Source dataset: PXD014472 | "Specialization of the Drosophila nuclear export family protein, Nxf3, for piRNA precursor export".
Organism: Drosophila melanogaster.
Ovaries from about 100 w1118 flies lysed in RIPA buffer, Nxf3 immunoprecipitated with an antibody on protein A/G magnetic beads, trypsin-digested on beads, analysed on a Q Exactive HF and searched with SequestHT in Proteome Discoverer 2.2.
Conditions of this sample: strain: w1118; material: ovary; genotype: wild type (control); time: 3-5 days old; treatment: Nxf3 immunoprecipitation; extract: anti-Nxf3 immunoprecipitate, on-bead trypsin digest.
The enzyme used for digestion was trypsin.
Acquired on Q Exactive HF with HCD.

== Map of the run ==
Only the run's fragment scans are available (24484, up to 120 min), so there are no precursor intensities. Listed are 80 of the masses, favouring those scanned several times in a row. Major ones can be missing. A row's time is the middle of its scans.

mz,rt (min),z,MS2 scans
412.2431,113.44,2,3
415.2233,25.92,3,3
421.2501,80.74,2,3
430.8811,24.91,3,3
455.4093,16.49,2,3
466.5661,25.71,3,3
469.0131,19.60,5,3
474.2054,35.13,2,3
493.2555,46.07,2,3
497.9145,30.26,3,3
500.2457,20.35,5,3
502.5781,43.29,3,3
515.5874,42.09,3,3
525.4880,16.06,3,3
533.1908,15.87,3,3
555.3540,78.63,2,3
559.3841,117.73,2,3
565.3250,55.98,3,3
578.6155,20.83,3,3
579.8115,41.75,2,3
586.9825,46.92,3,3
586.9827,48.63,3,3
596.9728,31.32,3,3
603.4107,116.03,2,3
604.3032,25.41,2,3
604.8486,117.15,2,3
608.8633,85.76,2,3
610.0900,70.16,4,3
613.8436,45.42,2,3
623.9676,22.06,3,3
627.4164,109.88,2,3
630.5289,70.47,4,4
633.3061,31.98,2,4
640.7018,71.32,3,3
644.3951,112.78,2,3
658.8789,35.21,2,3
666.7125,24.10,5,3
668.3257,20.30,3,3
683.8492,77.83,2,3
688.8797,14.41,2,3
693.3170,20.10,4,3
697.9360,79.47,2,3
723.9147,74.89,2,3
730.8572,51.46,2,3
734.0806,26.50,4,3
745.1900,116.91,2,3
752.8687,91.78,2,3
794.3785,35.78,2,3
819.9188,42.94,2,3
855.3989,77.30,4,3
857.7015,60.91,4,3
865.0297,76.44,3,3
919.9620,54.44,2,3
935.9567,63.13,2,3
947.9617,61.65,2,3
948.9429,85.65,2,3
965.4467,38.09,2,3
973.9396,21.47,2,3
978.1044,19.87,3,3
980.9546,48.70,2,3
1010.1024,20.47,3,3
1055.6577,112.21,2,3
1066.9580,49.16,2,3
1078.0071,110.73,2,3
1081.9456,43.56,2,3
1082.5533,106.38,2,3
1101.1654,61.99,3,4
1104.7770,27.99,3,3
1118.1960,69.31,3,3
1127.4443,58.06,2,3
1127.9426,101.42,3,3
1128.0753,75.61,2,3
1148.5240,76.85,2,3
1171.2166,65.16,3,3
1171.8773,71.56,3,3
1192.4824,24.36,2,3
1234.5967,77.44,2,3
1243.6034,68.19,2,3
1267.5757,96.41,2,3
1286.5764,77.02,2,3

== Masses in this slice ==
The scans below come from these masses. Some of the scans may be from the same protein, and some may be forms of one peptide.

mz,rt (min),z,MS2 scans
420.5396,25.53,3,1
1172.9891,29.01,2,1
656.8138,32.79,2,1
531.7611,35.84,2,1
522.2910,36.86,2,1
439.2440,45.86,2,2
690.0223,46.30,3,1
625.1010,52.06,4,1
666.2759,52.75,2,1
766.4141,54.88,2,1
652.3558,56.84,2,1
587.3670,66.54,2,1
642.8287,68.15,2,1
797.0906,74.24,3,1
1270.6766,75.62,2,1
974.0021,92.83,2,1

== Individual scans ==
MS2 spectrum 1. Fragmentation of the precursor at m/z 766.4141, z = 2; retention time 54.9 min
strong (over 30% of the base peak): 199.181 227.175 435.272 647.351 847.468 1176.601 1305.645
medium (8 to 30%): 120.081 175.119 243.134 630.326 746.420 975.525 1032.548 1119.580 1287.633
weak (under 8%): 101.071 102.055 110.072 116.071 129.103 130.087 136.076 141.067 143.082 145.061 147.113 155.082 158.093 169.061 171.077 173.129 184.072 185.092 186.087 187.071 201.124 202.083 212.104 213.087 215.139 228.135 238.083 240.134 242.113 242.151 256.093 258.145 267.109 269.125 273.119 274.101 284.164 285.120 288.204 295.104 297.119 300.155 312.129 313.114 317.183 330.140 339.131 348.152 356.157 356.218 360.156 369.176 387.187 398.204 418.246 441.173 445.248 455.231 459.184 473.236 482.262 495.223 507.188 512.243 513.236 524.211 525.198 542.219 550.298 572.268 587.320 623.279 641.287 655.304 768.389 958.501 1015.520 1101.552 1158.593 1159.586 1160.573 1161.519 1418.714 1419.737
Interpretation: ILEGSGQTVPDFLR
Match probability: 0.99
Source protein: ATP-dependent RNA helicase vasa (vas, P09052)
Peak labels:
- 101.071: immonium Q
- 102.055: immonium E
- 120.081: immonium F
- 145.061: internal GS
- 158.093: y(1)-NH3
- 169.061: internal EG-H2O
- 173.129: internal TV-CO
- 175.119: y(1)
- 184.072: internal GSG-H2O
- 185.092: internal PD-CO
- 186.087: internal GQ
- 187.071: internal EG
- 199.181: a(2)
- 201.124: internal TV
- 202.083: internal GSG
- 213.087: internal PD
- 215.139: internal LE-CO
- 227.175: b(2)
- 243.134: internal LE
- 273.119: internal SGQ
- 288.204: y(2)
- 300.155: internal LEG
- 330.140: internal GSGQ
- 356.218: b(3)
- 360.156: internal PDF
- 387.187: internal LEGS
- 418.246: y(3)-NH3
- 435.272: y(3)
- 473.236: internal PDFL
- 482.262: b(5)-H2O
- 550.298: y(4)
- 630.326: y(5)-NH3
- 647.351: y(5)
- 746.420: y(6)
- 768.389: b(8)-H2O
- 847.468: y(7)
- 958.501: y(8)-NH3
- 975.525: y(8)
- 1015.520: y(9)-NH3
- 1032.548: y(9)
- 1119.580: y(10)
- 1158.593: y(11)-H2O
- 1176.601: y(11)
- 1287.633: y(12)-H2O
- 1305.645: y(12)

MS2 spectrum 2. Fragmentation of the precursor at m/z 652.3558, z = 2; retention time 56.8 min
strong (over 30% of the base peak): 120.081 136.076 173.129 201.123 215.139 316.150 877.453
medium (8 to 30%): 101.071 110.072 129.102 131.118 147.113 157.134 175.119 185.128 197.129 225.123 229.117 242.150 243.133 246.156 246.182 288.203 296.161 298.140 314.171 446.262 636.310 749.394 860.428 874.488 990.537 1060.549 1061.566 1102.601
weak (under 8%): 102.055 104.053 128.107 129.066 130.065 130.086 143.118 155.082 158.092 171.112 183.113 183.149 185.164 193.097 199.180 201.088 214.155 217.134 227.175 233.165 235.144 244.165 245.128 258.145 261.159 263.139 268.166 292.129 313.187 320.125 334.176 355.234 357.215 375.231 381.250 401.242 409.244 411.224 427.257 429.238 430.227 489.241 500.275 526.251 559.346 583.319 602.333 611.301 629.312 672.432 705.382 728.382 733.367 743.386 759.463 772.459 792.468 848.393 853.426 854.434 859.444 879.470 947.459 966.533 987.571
Interpretation: ELAIQIFNEAR
Match probability: 0.99
Source protein: ATP-dependent RNA helicase vasa (vas, P09052)
Peak labels:
- 101.071: immonium Q
- 102.055: a(1)
- 120.081: immonium F
- 158.092: y(1)-NH3
- 175.119: y(1)
- 215.139: a(2)
- 225.123: b(2)-H2O
- 243.133: b(2)
- 246.156: y(2)
- 296.161: b(3)-H2O
- 313.187: internal AIQ
- 314.171: b(3)
- 355.234: internal IQI
- 409.244: b(4)-H2O
- 427.257: b(4)
- 430.227: y(7)-H2O(2+)
- 489.241: y(4)
- 636.310: y(5)
- 749.394: y(6)
- 859.444: y(7)-H2O
- 860.428: y(7)-NH3
- 877.453: y(7)
- 990.537: y(8)
- 1061.566: y(9)

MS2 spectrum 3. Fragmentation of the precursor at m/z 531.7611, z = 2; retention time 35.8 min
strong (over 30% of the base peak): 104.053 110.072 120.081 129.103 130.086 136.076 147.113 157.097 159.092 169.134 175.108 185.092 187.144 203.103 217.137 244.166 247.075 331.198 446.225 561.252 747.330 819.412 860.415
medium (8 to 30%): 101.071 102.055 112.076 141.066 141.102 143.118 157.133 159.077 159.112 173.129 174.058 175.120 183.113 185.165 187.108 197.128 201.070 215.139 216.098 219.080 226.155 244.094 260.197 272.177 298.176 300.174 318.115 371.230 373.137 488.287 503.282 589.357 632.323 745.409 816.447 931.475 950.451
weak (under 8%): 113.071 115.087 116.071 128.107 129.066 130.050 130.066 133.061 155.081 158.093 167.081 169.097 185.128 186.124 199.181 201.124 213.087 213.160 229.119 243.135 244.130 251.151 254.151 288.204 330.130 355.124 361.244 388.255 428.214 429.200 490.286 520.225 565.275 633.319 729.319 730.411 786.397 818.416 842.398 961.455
Interpretation: TTLWDDSPK
Match probability: 0.99
Source protein: Elongator complex protein 4 (Elp4, Q9VMQ7)
Peak labels:
- 129.103: y(1)-H2O
- 130.086: y(1)-NH3
- 147.113: y(1)
- 159.092: immonium W
- 175.108: a(2)
- 185.092: b(2)-H2O
- 203.103: b(2)
- 226.155: y(2)-H2O
- 244.166: y(2)
- 298.176: b(3)-H2O
- 331.198: y(3)
- 428.214: y(4)-H2O
- 429.200: y(4)-NH3
- 446.225: y(4)
- 561.252: y(5)
- 729.319: y(6)-H2O
- 747.330: y(6)
- 842.398: y(7)-H2O
- 860.415: y(7)
- 961.455: y(8)

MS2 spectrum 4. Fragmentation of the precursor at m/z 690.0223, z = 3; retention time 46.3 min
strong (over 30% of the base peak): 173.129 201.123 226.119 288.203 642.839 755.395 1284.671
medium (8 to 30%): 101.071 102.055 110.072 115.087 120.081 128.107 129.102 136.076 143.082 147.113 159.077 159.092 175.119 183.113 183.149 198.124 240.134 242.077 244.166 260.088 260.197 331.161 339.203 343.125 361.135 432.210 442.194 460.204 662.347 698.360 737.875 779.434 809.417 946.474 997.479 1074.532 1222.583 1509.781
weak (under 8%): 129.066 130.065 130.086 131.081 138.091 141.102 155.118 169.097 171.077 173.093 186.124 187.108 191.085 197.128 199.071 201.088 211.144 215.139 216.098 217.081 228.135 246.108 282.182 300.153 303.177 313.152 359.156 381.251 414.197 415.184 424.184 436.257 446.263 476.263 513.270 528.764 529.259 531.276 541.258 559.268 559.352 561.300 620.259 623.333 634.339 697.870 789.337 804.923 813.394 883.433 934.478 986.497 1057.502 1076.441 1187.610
Interpretation: VTGSDVPQPIQHFTSADLR
Match probability: 0.99
Source protein: ATP-dependent RNA helicase vasa (vas, P09052)
Peak labels:
- 101.071: immonium Q
- 110.072: immonium H
- 120.081: immonium F
- 131.081: internal TG-CO
- 159.077: internal TG
- 173.129: a(2)
- 175.119: y(1)
- 183.113: b(2)-H2O
- 183.149: internal PI-CO
- 197.128: internal VP
- 198.124: internal PQ-CO
- 201.123: b(2)
- 211.144: internal PI
- 226.119: internal PQ
- 240.134: b(3)-H2O
- 242.077: internal GSD-H2O
- 246.108: internal TGS
- 260.088: internal GSD
- 288.203: y(2)
- 300.153: internal ADL
- 339.203: internal QPI
- 359.156: internal GSDV
- 361.135: internal TGSD
- 432.210: a(5)
- 436.257: internal PQPI
- 442.194: b(5)-H2O
- 460.204: b(5)
- 476.263: internal PIQH
- 528.764: y(9)-H2O(2+)
- 529.259: y(9)-NH3(2+)
- 531.276: a(6)
- 541.258: b(6)-H2O
- 559.268: b(6)
- 561.300: y(5)
- 623.333: internal PIQHF
- 642.839: y(11)(2+)
- 662.347: y(6)
- 697.870: y(12)-H2O(2+)
- 698.360: y(12)-NH3(2+)
- 755.395: y(13)(2+)
- 804.923: y(14)(2+)
- 809.417: y(7)
- 934.478: y(17)(2+)
- 946.474: y(8)
- 1057.502: y(9)-NH3
- 1074.532: y(9)
- 1187.610: y(10)
- 1284.671: y(11)
- 1509.781: y(13)

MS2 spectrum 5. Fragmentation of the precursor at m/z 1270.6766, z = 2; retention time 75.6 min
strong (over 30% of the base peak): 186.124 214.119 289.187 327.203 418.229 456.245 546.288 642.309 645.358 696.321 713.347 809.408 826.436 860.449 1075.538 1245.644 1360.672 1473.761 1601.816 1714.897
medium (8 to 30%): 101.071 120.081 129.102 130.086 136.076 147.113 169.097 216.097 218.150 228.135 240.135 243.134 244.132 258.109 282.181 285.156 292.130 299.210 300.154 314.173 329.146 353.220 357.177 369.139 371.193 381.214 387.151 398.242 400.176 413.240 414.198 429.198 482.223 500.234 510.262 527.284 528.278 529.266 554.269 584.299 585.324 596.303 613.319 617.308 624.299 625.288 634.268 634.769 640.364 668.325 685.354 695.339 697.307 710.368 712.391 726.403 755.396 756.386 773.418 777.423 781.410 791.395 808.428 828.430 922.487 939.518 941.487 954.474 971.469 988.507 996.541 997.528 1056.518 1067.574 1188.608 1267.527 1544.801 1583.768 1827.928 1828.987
Interpretation: NVLEADALLGAIDGISQSQVQEAAK
Match probability: 0.90
Source protein: AT02348p (UQCR-C2, Q9VV75)
Peak labels:
- 101.071: immonium Q
- 129.102: y(1)-H2O
- 130.086: y(1)-NH3
- 147.113: y(1)
- 186.124: a(2)
- 214.119: b(2)
- 216.097: internal SQ
- 218.150: y(2)
- 228.135: internal QV
- 243.134: internal LE
- 258.109: internal QE
- 289.187: y(3)
- 299.210: a(3)
- 300.154: internal DAL
- 314.173: internal LEA
- 327.203: b(3)
- 329.146: internal QEA
- 357.177: internal VQE
- 371.193: internal ADAL
- 387.151: internal EADA
- 413.240: internal VLEA
- 418.229: y(4)
- 429.198: internal LEAD
- 456.245: b(4)
- 527.284: b(5)
- 528.278: y(5)-H2O
- 529.266: y(5)-NH3
- 546.288: y(5)
- 624.299: b(6)-H2O
- 625.288: b(6)-NH3
- 642.309: b(6)
- 645.358: y(6)
- 685.354: a(7)
- 695.339: b(7)-H2O
- 696.321: b(7)-NH3
- 713.347: b(7)
- 756.386: y(7)-NH3
- 773.418: y(7)
- 808.428: b(8)-H2O
- 809.408: b(8)-NH3
- 826.436: b(8)
- 860.449: y(8)
- 922.487: b(9)-NH3
- 939.518: b(9)
- 988.507: y(9)
- 996.541: b(10)
- 1067.574: b(11)
- 1075.538: y(10)
- 1245.644: y(12)
- 1360.672: y(13)
- 1473.761: y(14)
- 1544.801: y(15)
- 1601.816: y(16)
- 1714.897: y(17)

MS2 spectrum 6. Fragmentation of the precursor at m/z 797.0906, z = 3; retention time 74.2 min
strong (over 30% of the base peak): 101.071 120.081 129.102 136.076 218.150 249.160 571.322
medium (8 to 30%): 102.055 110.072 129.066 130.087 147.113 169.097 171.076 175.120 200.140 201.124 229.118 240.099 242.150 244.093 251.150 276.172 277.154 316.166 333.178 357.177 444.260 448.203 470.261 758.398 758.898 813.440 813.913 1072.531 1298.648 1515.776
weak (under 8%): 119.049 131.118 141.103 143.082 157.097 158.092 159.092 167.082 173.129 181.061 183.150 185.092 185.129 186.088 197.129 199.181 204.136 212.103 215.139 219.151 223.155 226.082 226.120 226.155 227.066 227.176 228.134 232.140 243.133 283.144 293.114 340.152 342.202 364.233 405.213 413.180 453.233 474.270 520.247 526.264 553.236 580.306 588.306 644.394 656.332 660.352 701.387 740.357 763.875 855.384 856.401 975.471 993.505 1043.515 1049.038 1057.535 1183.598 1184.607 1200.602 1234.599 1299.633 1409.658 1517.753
Interpretation: YLQDLLQPAFKPWELVDN[Deamidated]AK
Match probability: 0.99
Source protein: AT02348p (UQCR-C2, Q9VV75)
Peak labels:
- 101.071: immonium Q
- 102.055: immonium E
- 120.081: immonium F
- 129.102: y(1)-H2O
- 130.087: y(1)-NH3
- 136.076: immonium Y
- 147.113: y(1)
- 159.092: immonium W
- 200.140: y(2)-H2O
- 201.124: y(2)-NH3
- 218.150: y(2)
- 219.151: y(2) iso1
- 249.160: a(2)
- 277.154: b(2)
- 316.166: internal PAF
- 333.178: y(3)
- 342.202: internal DLL
- 357.177: internal LQD
- 405.213: b(3)
- 413.180: internal PWE
- 444.260: internal PAFK
- 448.203: y(4)
- 470.261: internal LQDL
- 520.247: b(4)
- 526.264: internal PWEL
- 660.352: y(6)
- 740.357: internal PWELVD
- 758.398: y(13)(2+)
- 758.898: y(13)(2+) iso1
- 813.913: y(14)-NH3(2+)
- 975.471: y(8)
- 1072.531: y(9)
- 1183.598: y(10)-NH3
- 1184.607: y(10)-NH3 iso1
- 1200.602: y(10)
- 1515.776: y(13)

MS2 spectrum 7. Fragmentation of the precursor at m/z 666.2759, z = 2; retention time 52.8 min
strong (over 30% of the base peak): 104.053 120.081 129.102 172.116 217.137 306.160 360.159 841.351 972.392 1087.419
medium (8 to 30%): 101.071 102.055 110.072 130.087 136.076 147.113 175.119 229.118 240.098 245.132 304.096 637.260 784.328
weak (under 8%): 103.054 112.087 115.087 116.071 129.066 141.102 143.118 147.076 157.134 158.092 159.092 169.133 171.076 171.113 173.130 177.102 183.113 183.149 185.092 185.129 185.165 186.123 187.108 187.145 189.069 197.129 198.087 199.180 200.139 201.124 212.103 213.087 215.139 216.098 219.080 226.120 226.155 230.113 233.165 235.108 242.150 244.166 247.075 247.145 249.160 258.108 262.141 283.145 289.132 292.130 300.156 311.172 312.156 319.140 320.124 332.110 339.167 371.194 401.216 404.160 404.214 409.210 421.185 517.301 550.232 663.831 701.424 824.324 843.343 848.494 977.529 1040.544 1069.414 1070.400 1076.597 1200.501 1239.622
Interpretation: MLDMGFSEDMR
Match probability: 0.99
Source protein: ATP-dependent RNA helicase vasa (vas, P09052)
Peak labels:
- 102.055: immonium E
- 104.053: immonium M
- 112.087: immonium R-NH3
- 120.081: immonium F
- 158.092: y(1)-NH3
- 175.119: y(1)
- 189.069: internal MG
- 201.124: internal LD-CO
- 217.137: a(2)
- 219.080: internal DM-CO
- 229.118: internal LD
- 235.108: internal FS
- 245.132: b(2)
- 247.075: internal DM
- 289.132: y(2)-NH3
- 292.130: internal GFS
- 304.096: internal DMG
- 306.160: y(2)
- 332.110: internal SED
- 360.159: b(3)
- 404.160: y(3)-NH3
- 421.185: y(3)
- 550.232: y(4)
- 637.260: y(5)
- 784.328: y(6)
- 824.324: y(7)-NH3
- 841.351: y(7)
- 972.392: y(8)
- 1069.414: y(9)-H2O
- 1070.400: y(9)-NH3
- 1087.419: y(9)
- 1200.501: y(10)

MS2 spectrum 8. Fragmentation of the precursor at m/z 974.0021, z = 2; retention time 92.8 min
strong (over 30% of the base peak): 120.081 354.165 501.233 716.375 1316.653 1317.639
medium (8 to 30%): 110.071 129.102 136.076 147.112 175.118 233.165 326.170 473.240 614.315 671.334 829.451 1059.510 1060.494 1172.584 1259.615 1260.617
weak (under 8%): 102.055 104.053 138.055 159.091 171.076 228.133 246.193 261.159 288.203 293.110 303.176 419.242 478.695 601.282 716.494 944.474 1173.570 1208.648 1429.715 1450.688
Interpretation: QEIFLGSLDDIPAEMLR
Match probability: 0.99
Source protein: Elongator complex protein 4 (Elp4, Q9VMQ7)
Peak labels:
- 102.055: immonium E
- 104.053: immonium M
- 120.081: immonium F
- 175.118: y(1)
- 233.165: internal IF-CO
- 261.159: internal IF
- 288.203: y(2)
- 326.170: internal DIP
- 354.165: b(3)-NH3
- 419.242: y(3)
- 501.233: b(4)-NH3
- 614.315: b(5)-NH3
- 671.334: b(6)-NH3
- 716.375: y(6)
- 829.451: y(7)
- 944.474: y(8)
- 1059.510: y(9)
- 1172.584: y(10)
- 1259.615: y(11)
- 1316.653: y(12)
- 1429.715: y(13)

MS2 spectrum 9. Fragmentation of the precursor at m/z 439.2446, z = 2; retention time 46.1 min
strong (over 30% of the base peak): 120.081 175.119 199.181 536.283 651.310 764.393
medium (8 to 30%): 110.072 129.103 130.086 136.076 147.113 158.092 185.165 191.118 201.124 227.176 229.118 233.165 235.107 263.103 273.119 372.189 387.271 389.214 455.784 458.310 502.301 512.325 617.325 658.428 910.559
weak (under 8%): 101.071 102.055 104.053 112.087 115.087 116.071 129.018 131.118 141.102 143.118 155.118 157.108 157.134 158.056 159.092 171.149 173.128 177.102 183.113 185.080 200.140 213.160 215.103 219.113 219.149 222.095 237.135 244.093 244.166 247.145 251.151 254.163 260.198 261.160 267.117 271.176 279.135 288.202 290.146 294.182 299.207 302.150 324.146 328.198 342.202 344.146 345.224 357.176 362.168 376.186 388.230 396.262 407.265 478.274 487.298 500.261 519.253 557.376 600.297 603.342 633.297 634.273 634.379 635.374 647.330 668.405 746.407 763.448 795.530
Interpretation: LLDFVDR
Match probability: 0.99
Source protein: ATP-dependent RNA helicase vasa (vas, P09052)
Peak labels:
- 112.087: immonium R-NH3
- 120.081: immonium F
- 157.108: y(1)-H2O
- 158.092: y(1)-NH3
- 175.119: y(1)
- 199.181: a(2)
- 201.124: internal LD-CO
- 215.103: internal VD
- 219.149: internal FV-CO
- 227.176: b(2)
- 229.118: internal LD
- 235.107: internal DF-CO
- 247.145: internal FV
- 263.103: internal DF
- 273.119: y(2)-NH3
- 290.146: y(2)
- 342.202: b(3)
- 362.168: internal DFV
- 372.189: y(3)-NH3
- 376.186: internal LDF
- 389.214: y(3)
- 519.253: y(4)-NH3
- 536.283: y(4)
- 633.297: y(5)-H2O
- 651.310: y(5)
- 764.393: y(6)

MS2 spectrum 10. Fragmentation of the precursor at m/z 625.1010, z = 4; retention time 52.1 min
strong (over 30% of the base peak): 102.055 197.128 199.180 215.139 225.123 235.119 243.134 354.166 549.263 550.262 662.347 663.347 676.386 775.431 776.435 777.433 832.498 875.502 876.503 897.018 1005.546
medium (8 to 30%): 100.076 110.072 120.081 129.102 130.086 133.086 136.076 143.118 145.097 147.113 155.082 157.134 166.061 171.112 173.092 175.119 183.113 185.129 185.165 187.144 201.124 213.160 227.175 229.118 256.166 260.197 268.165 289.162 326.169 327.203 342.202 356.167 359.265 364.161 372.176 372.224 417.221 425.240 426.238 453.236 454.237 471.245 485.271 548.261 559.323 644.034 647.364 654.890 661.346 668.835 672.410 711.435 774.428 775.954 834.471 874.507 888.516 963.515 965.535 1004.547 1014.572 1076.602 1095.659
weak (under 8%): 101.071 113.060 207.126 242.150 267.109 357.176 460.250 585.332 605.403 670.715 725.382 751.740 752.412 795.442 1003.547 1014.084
Interpretation: LLEDPHELELGRPQVVIVSPTR
Match probability: 0.99
Source protein: ATP-dependent RNA helicase vasa (vas, P09052)
Peak labels:
- 101.071: immonium Q
- 102.055: immonium E
- 110.072: immonium H
- 175.119: y(1)
- 199.180: a(2)
- 227.175: b(2)
- 327.203: internal QVV
- 354.166: internal ELE-H2O
- 364.161: internal PHE
- 372.176: internal ELE
- 453.236: b(4)-H2O
- 460.250: y(4)
- 471.245: b(4)
- 559.323: y(5)
- 644.034: y(17)(3+)
- 654.890: y(12)(2+)
- 672.410: y(6)
- 676.386: y(18)(3+)
- 711.435: y(13)(2+)
- 775.954: y(14)(2+)
- 795.442: y(21)(3+)
- 832.498: y(15)(2+)
- 897.018: y(16)(2+)
- 1014.084: y(18)(2+)
- 1095.659: y(10)

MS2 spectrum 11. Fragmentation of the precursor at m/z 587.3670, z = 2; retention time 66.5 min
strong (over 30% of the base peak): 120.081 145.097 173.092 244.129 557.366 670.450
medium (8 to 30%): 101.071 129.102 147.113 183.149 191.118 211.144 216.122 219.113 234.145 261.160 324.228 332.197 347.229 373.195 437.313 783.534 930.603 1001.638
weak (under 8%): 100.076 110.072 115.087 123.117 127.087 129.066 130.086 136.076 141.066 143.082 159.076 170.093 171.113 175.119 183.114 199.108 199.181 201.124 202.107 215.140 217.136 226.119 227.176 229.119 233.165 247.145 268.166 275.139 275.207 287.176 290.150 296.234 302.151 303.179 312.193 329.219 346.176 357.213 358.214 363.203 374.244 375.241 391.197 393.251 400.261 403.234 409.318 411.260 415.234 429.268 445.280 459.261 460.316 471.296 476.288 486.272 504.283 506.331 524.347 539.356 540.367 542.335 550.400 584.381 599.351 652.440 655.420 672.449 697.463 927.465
Interpretation: TAAFLLPILSK
Match probability: 0.99
Source protein: ATP-dependent RNA helicase vasa (vas, P09052)
Peak labels:
- 115.087: internal AA-CO
- 120.081: immonium F
- 129.102: y(1)-H2O
- 130.086: y(1)-NH3
- 143.082: internal AA
- 145.097: a(2)
- 147.113: y(1)
- 173.092: b(2)
- 183.114: internal LS-H2O
- 183.149: internal LP-CO
- 191.118: internal AF-CO
- 199.181: internal LL-CO
- 201.124: internal LS
- 211.144: internal LP
- 219.113: internal AF
- 226.119: b(3)-H2O
- 227.176: internal LL
- 233.165: internal FL-CO
- 234.145: y(2)
- 244.129: b(3)
- 261.160: internal FL
- 290.150: internal AAF
- 324.228: internal LLP
- 329.219: y(3)-H2O
- 332.197: internal AFL
- 347.229: y(3)
- 363.203: a(4)
- 374.244: internal FLL
- 391.197: b(4)
- 403.234: internal AAFL
- 411.260: internal PILS
- 437.313: internal LLPI
- 445.280: internal AFLL
- 460.316: y(4)
- 471.296: internal FLLP
- 476.288: a(5)
- 486.272: b(5)-H2O
- 504.283: b(5)
- 539.356: y(5)-H2O
- 557.366: y(5)
- 599.351: b(6)-H2O
- 652.440: y(6)-H2O
- 670.450: y(6)
- 783.534: y(7)
- 930.603: y(8)
- 1001.638: y(9)

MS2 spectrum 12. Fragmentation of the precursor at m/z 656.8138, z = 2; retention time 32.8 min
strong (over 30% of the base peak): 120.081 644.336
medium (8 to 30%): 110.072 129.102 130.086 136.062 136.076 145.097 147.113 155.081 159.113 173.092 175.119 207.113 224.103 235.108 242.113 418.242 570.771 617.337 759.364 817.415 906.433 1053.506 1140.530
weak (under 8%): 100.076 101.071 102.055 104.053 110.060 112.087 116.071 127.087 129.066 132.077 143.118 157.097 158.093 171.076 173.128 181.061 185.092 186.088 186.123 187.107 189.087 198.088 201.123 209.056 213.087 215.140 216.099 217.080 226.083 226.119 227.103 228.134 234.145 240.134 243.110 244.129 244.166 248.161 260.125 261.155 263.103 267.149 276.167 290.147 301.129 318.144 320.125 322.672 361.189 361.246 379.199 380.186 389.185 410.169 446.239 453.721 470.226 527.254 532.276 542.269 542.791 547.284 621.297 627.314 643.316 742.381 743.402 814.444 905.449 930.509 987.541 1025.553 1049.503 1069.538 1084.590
Interpretation: ATSFFDPEKDR
Match probability: 0.99
Source protein: ATP-dependent RNA helicase vasa (vas, P09052)
Peak labels:
- 102.055: immonium E
- 112.087: immonium R-NH3
- 120.081: immonium F
- 145.097: a(2)
- 155.081: b(2)-H2O
- 158.093: y(1)-NH3
- 171.076: internal TS-H2O
- 173.092: b(2)
- 175.119: y(1)
- 185.092: internal DP-CO
- 189.087: internal TS
- 207.113: internal SF-CO
- 213.087: internal DP
- 227.103: internal PE
- 235.108: internal SF
- 242.113: b(3)-H2O
- 244.129: internal KD
- 260.125: b(3)
- 263.103: internal FD
- 290.147: y(2)
- 322.672: y(5)(2+)
- 380.186: y(6)(2+)
- 389.185: b(4)-H2O
- 410.169: internal FFD
- 418.242: y(3)
- 453.721: y(7)(2+)
- 470.226: internal DPEK
- 527.254: y(8)(2+)
- 547.284: y(4)
- 570.771: y(9)(2+)
- 621.297: y(10)(2+)
- 627.314: y(5)-NH3
- 644.336: y(5)
- 759.364: y(6)
- 906.433: y(7)
- 1053.506: y(8)
- 1140.530: y(9)

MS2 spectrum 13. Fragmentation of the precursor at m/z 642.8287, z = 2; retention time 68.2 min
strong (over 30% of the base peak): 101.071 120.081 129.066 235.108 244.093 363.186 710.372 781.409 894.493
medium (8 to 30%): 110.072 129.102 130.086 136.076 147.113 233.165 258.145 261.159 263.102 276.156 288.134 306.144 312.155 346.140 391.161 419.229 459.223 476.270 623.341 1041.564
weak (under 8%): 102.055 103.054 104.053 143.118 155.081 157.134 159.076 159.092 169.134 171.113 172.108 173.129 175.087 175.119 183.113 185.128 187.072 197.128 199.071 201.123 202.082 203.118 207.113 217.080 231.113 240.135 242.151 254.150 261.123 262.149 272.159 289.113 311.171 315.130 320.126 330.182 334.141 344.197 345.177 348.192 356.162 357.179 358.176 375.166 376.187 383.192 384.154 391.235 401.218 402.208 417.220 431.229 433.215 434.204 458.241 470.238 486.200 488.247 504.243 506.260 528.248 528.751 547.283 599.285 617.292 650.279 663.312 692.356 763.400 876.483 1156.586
Interpretation: GADFLASFLSEK
Match probability: 0.99
Source protein: ATP-dependent RNA helicase vasa (vas, P09052)
Peak labels:
- 101.071: a(2)
- 102.055: immonium E
- 120.081: immonium F
- 129.066: b(2)
- 129.102: y(1)-H2O
- 130.086: y(1)-NH3
- 147.113: y(1)
- 157.134: internal LA-CO
- 159.076: internal AS
- 173.129: internal LS-CO
- 183.113: internal LS-H2O
- 185.128: internal LA
- 187.072: internal AD
- 199.071: internal SE-H2O
- 201.123: internal LS
- 207.113: internal SF-CO
- 217.080: internal SE
- 233.165: internal FL-CO
- 235.108: internal SF
- 244.093: b(3)
- 254.150: internal LAS-H2O
- 258.145: y(2)-H2O
- 261.159: internal FL
- 263.102: internal DF
- 272.159: internal LAS
- 276.156: y(2)
- 288.134: internal ASF-H2O
- 306.144: internal ASF
- 330.182: internal SFL-H2O
- 334.141: internal ADF
- 345.177: y(3)-H2O
- 348.192: internal SFL
- 363.186: y(3)
- 376.187: internal DFL
- 391.161: b(4)
- 419.229: internal FLAS
- 476.270: y(4)
- 504.243: b(5)
- 623.341: y(5)
- 692.356: y(6)-H2O
- 710.372: y(6)
- 763.400: y(7)-H2O
- 781.409: y(7)
- 876.483: y(8)-H2O
- 894.493: y(8)
- 1041.564: y(9)
- 1156.586: y(10)

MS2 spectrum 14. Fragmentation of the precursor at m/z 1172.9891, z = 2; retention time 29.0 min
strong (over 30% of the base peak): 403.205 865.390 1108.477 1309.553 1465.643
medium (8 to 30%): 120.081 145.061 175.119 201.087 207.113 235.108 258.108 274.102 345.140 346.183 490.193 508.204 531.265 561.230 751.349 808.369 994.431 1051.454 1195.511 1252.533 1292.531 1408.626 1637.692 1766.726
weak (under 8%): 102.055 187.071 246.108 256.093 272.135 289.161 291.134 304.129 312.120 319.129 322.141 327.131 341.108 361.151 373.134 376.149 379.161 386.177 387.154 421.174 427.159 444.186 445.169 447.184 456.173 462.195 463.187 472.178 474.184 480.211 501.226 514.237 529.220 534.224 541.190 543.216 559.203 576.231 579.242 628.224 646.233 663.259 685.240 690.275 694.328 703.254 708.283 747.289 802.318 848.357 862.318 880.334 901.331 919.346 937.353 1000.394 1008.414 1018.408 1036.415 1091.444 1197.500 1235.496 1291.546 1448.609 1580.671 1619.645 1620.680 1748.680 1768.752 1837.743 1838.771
Interpretation: SFSGEAEGDGVGGSGGEGGGYQGGNR
Match probability: 0.99
Source protein: ATP-dependent RNA helicase vasa (vas, P09052) (or a close relative)
Peak labels:
- 102.055: immonium E
- 120.081: immonium F
- 145.061: internal SG
- 175.119: y(1)
- 187.071: internal GE
- 201.087: internal EA
- 207.113: a(2)
- 235.108: b(2)
- 256.093: internal SGE-H2O
- 258.108: internal GEA
- 272.135: y(2)-NH3
- 274.102: internal SGE
- 289.161: y(2)
- 304.129: b(3)-H2O
- 322.141: b(3)
- 345.140: internal SGEA
- 346.183: y(3)
- 361.151: b(4)-H2O
- 373.134: internal AEGD
- 379.161: b(4)
- 386.177: y(4)-NH3
- 387.154: internal GEAE
- 403.205: y(4)
- 421.174: internal FSGE
- 480.211: a(5)
- 490.193: b(5)-H2O
- 508.204: b(5)
- 514.237: y(5)-NH3
- 531.265: y(5)
- 561.230: b(6)-H2O
- 579.242: b(6)
- 690.275: b(7)-H2O
- 694.328: y(6)
- 708.283: b(7)
- 747.289: b(8)-H2O
- 751.349: y(7)
- 808.369: y(8)
- 848.357: y(9)-NH3
- 862.318: b(9)-H2O
- 865.390: y(9)
- 880.334: b(9)
- 919.346: b(10)-H2O
- 937.353: b(10)
- 994.431: y(10)
- 1018.408: b(11)-H2O
- 1036.415: b(11)
- 1051.454: y(11)
- 1091.444: y(12)-NH3
- 1108.477: y(12)
- 1195.511: y(13)
- 1235.496: y(14)-NH3
- 1252.533: y(14)
- 1291.546: y(15)-H2O
- 1292.531: y(15)-NH3
- 1309.553: y(15)
- 1408.626: y(16)
- 1448.609: y(17)-NH3
- 1465.643: y(17)
- 1580.671: y(18)
- 1637.692: y(19)
- 1766.726: y(20)

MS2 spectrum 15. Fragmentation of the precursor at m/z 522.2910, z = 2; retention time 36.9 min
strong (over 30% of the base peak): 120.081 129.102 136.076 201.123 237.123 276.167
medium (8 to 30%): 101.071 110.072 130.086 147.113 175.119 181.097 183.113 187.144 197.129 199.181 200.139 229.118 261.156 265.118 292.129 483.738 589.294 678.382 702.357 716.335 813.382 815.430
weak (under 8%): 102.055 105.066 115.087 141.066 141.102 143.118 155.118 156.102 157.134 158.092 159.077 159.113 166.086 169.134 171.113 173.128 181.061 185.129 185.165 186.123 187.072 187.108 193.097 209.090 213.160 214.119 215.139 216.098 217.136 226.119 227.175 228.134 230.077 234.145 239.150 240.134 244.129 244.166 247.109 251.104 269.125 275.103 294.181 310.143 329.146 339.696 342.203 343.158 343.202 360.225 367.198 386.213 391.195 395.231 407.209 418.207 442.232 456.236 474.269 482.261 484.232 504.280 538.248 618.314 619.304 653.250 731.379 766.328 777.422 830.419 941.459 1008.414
Interpretation: DIIIDNVNK
Match probability: 0.99
Source protein: ATP-dependent RNA helicase vasa (vas, P09052)
Peak labels:
- 129.102: y(1)-H2O
- 130.086: y(1)-NH3
- 147.113: y(1)
- 201.123: a(2)
- 229.118: b(2)
- 244.129: y(2)-NH3
- 261.156: y(2)
- 329.146: internal DNV
- 342.203: b(3)
- 343.202: y(3)-NH3
- 360.225: y(3)
- 442.232: internal IDNV
- 474.269: y(4)
- 589.294: y(5)

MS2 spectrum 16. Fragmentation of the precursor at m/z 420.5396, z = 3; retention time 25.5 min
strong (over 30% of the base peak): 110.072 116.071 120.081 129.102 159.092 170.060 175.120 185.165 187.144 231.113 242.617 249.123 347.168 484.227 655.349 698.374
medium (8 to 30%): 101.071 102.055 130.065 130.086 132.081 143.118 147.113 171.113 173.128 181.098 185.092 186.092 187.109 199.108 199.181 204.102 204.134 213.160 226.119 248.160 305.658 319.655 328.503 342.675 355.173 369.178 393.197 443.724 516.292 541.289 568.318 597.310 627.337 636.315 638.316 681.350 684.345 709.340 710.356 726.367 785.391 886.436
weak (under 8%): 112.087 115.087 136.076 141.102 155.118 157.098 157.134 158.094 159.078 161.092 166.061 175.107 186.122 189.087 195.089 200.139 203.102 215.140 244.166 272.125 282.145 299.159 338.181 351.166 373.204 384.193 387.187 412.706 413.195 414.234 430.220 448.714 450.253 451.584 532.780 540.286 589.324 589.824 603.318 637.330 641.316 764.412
Interpretation: EFPTTSIHGDR
Match probability: 0.99
Source protein: ATP-dependent RNA helicase vasa (vas, P09052)
Peak labels:
- 102.055: a(1)
- 110.072: immonium H
- 112.087: immonium R-NH3
- 120.081: immonium F
- 158.094: y(1)-NH3
- 175.120: y(1)
- 242.617: y(4)(2+)
- 249.123: a(2)
- 299.159: y(5)(2+)
- 328.503: y(9)(3+)
- 338.181: internal SIH
- 342.675: y(6)(2+)
- 347.168: y(3)
- 384.193: y(7)-H2O(2+)
- 387.187: internal PTTS
- 393.197: y(7)(2+)
- 443.724: y(8)(2+)
- 484.227: y(4)
- 597.310: y(5)
- 637.330: internal PTTSIH
- 684.345: y(6)
- 785.391: y(7)
- 886.436: y(8)

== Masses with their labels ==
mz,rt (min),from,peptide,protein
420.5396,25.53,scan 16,EFPTTSIHGDR,vas
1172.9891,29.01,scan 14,SFSGEAEGDGVGGSGGEGGGYQGGNR,vas (or a close relative)
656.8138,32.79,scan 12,ATSFFDPEKDR,vas
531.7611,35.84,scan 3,TTLWDDSPK,Elp4
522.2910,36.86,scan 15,DIIIDNVNK,vas
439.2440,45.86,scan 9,LLDFVDR,vas
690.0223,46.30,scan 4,VTGSDVPQPIQHFTSADLR,vas
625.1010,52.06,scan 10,LLEDPHELELGRPQVVIVSPTR,vas
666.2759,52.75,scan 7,MLDMGFSEDMR,vas
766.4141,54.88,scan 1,ILEGSGQTVPDFLR,vas
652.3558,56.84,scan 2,ELAIQIFNEAR,vas
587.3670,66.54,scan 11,TAAFLLPILSK,vas
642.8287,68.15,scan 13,GADFLASFLSEK,vas
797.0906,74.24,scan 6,YLQDLLQPAFKPWELVDN[Deamidated]AK,UQCR-C2
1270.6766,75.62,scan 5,NVLEADALLGAIDGISQSQVQEAAK,UQCR-C2
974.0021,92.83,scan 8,QEIFLGSLDDIPAEMLR,Elp4

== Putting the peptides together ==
- Scans 1, 2, 4, 7, 9, 10, 11, 12, 13, 14, 15 and 16: 12 peptides of ATP-dependent RNA helicase vasa (vas, P09052). These scans cover residues 30-55, 235-262, 296-339, 379-385, 404-414, 501-523, 589-599 and 608-621 of its 661 residues. 1 of the peptides could also come from a close relative.
- Scans 3 and 8: 2 peptides of Elongator complex protein 4 (Elp4, Q9VMQ7). These scans cover residues 75-91 and 161-169 of its 437 residues.
- Scans 5 and 6: 2 peptides of AT02348p (UQCR-C2, Q9VV75). These scans cover residues 130-149 and 391-415 of its 440 residues.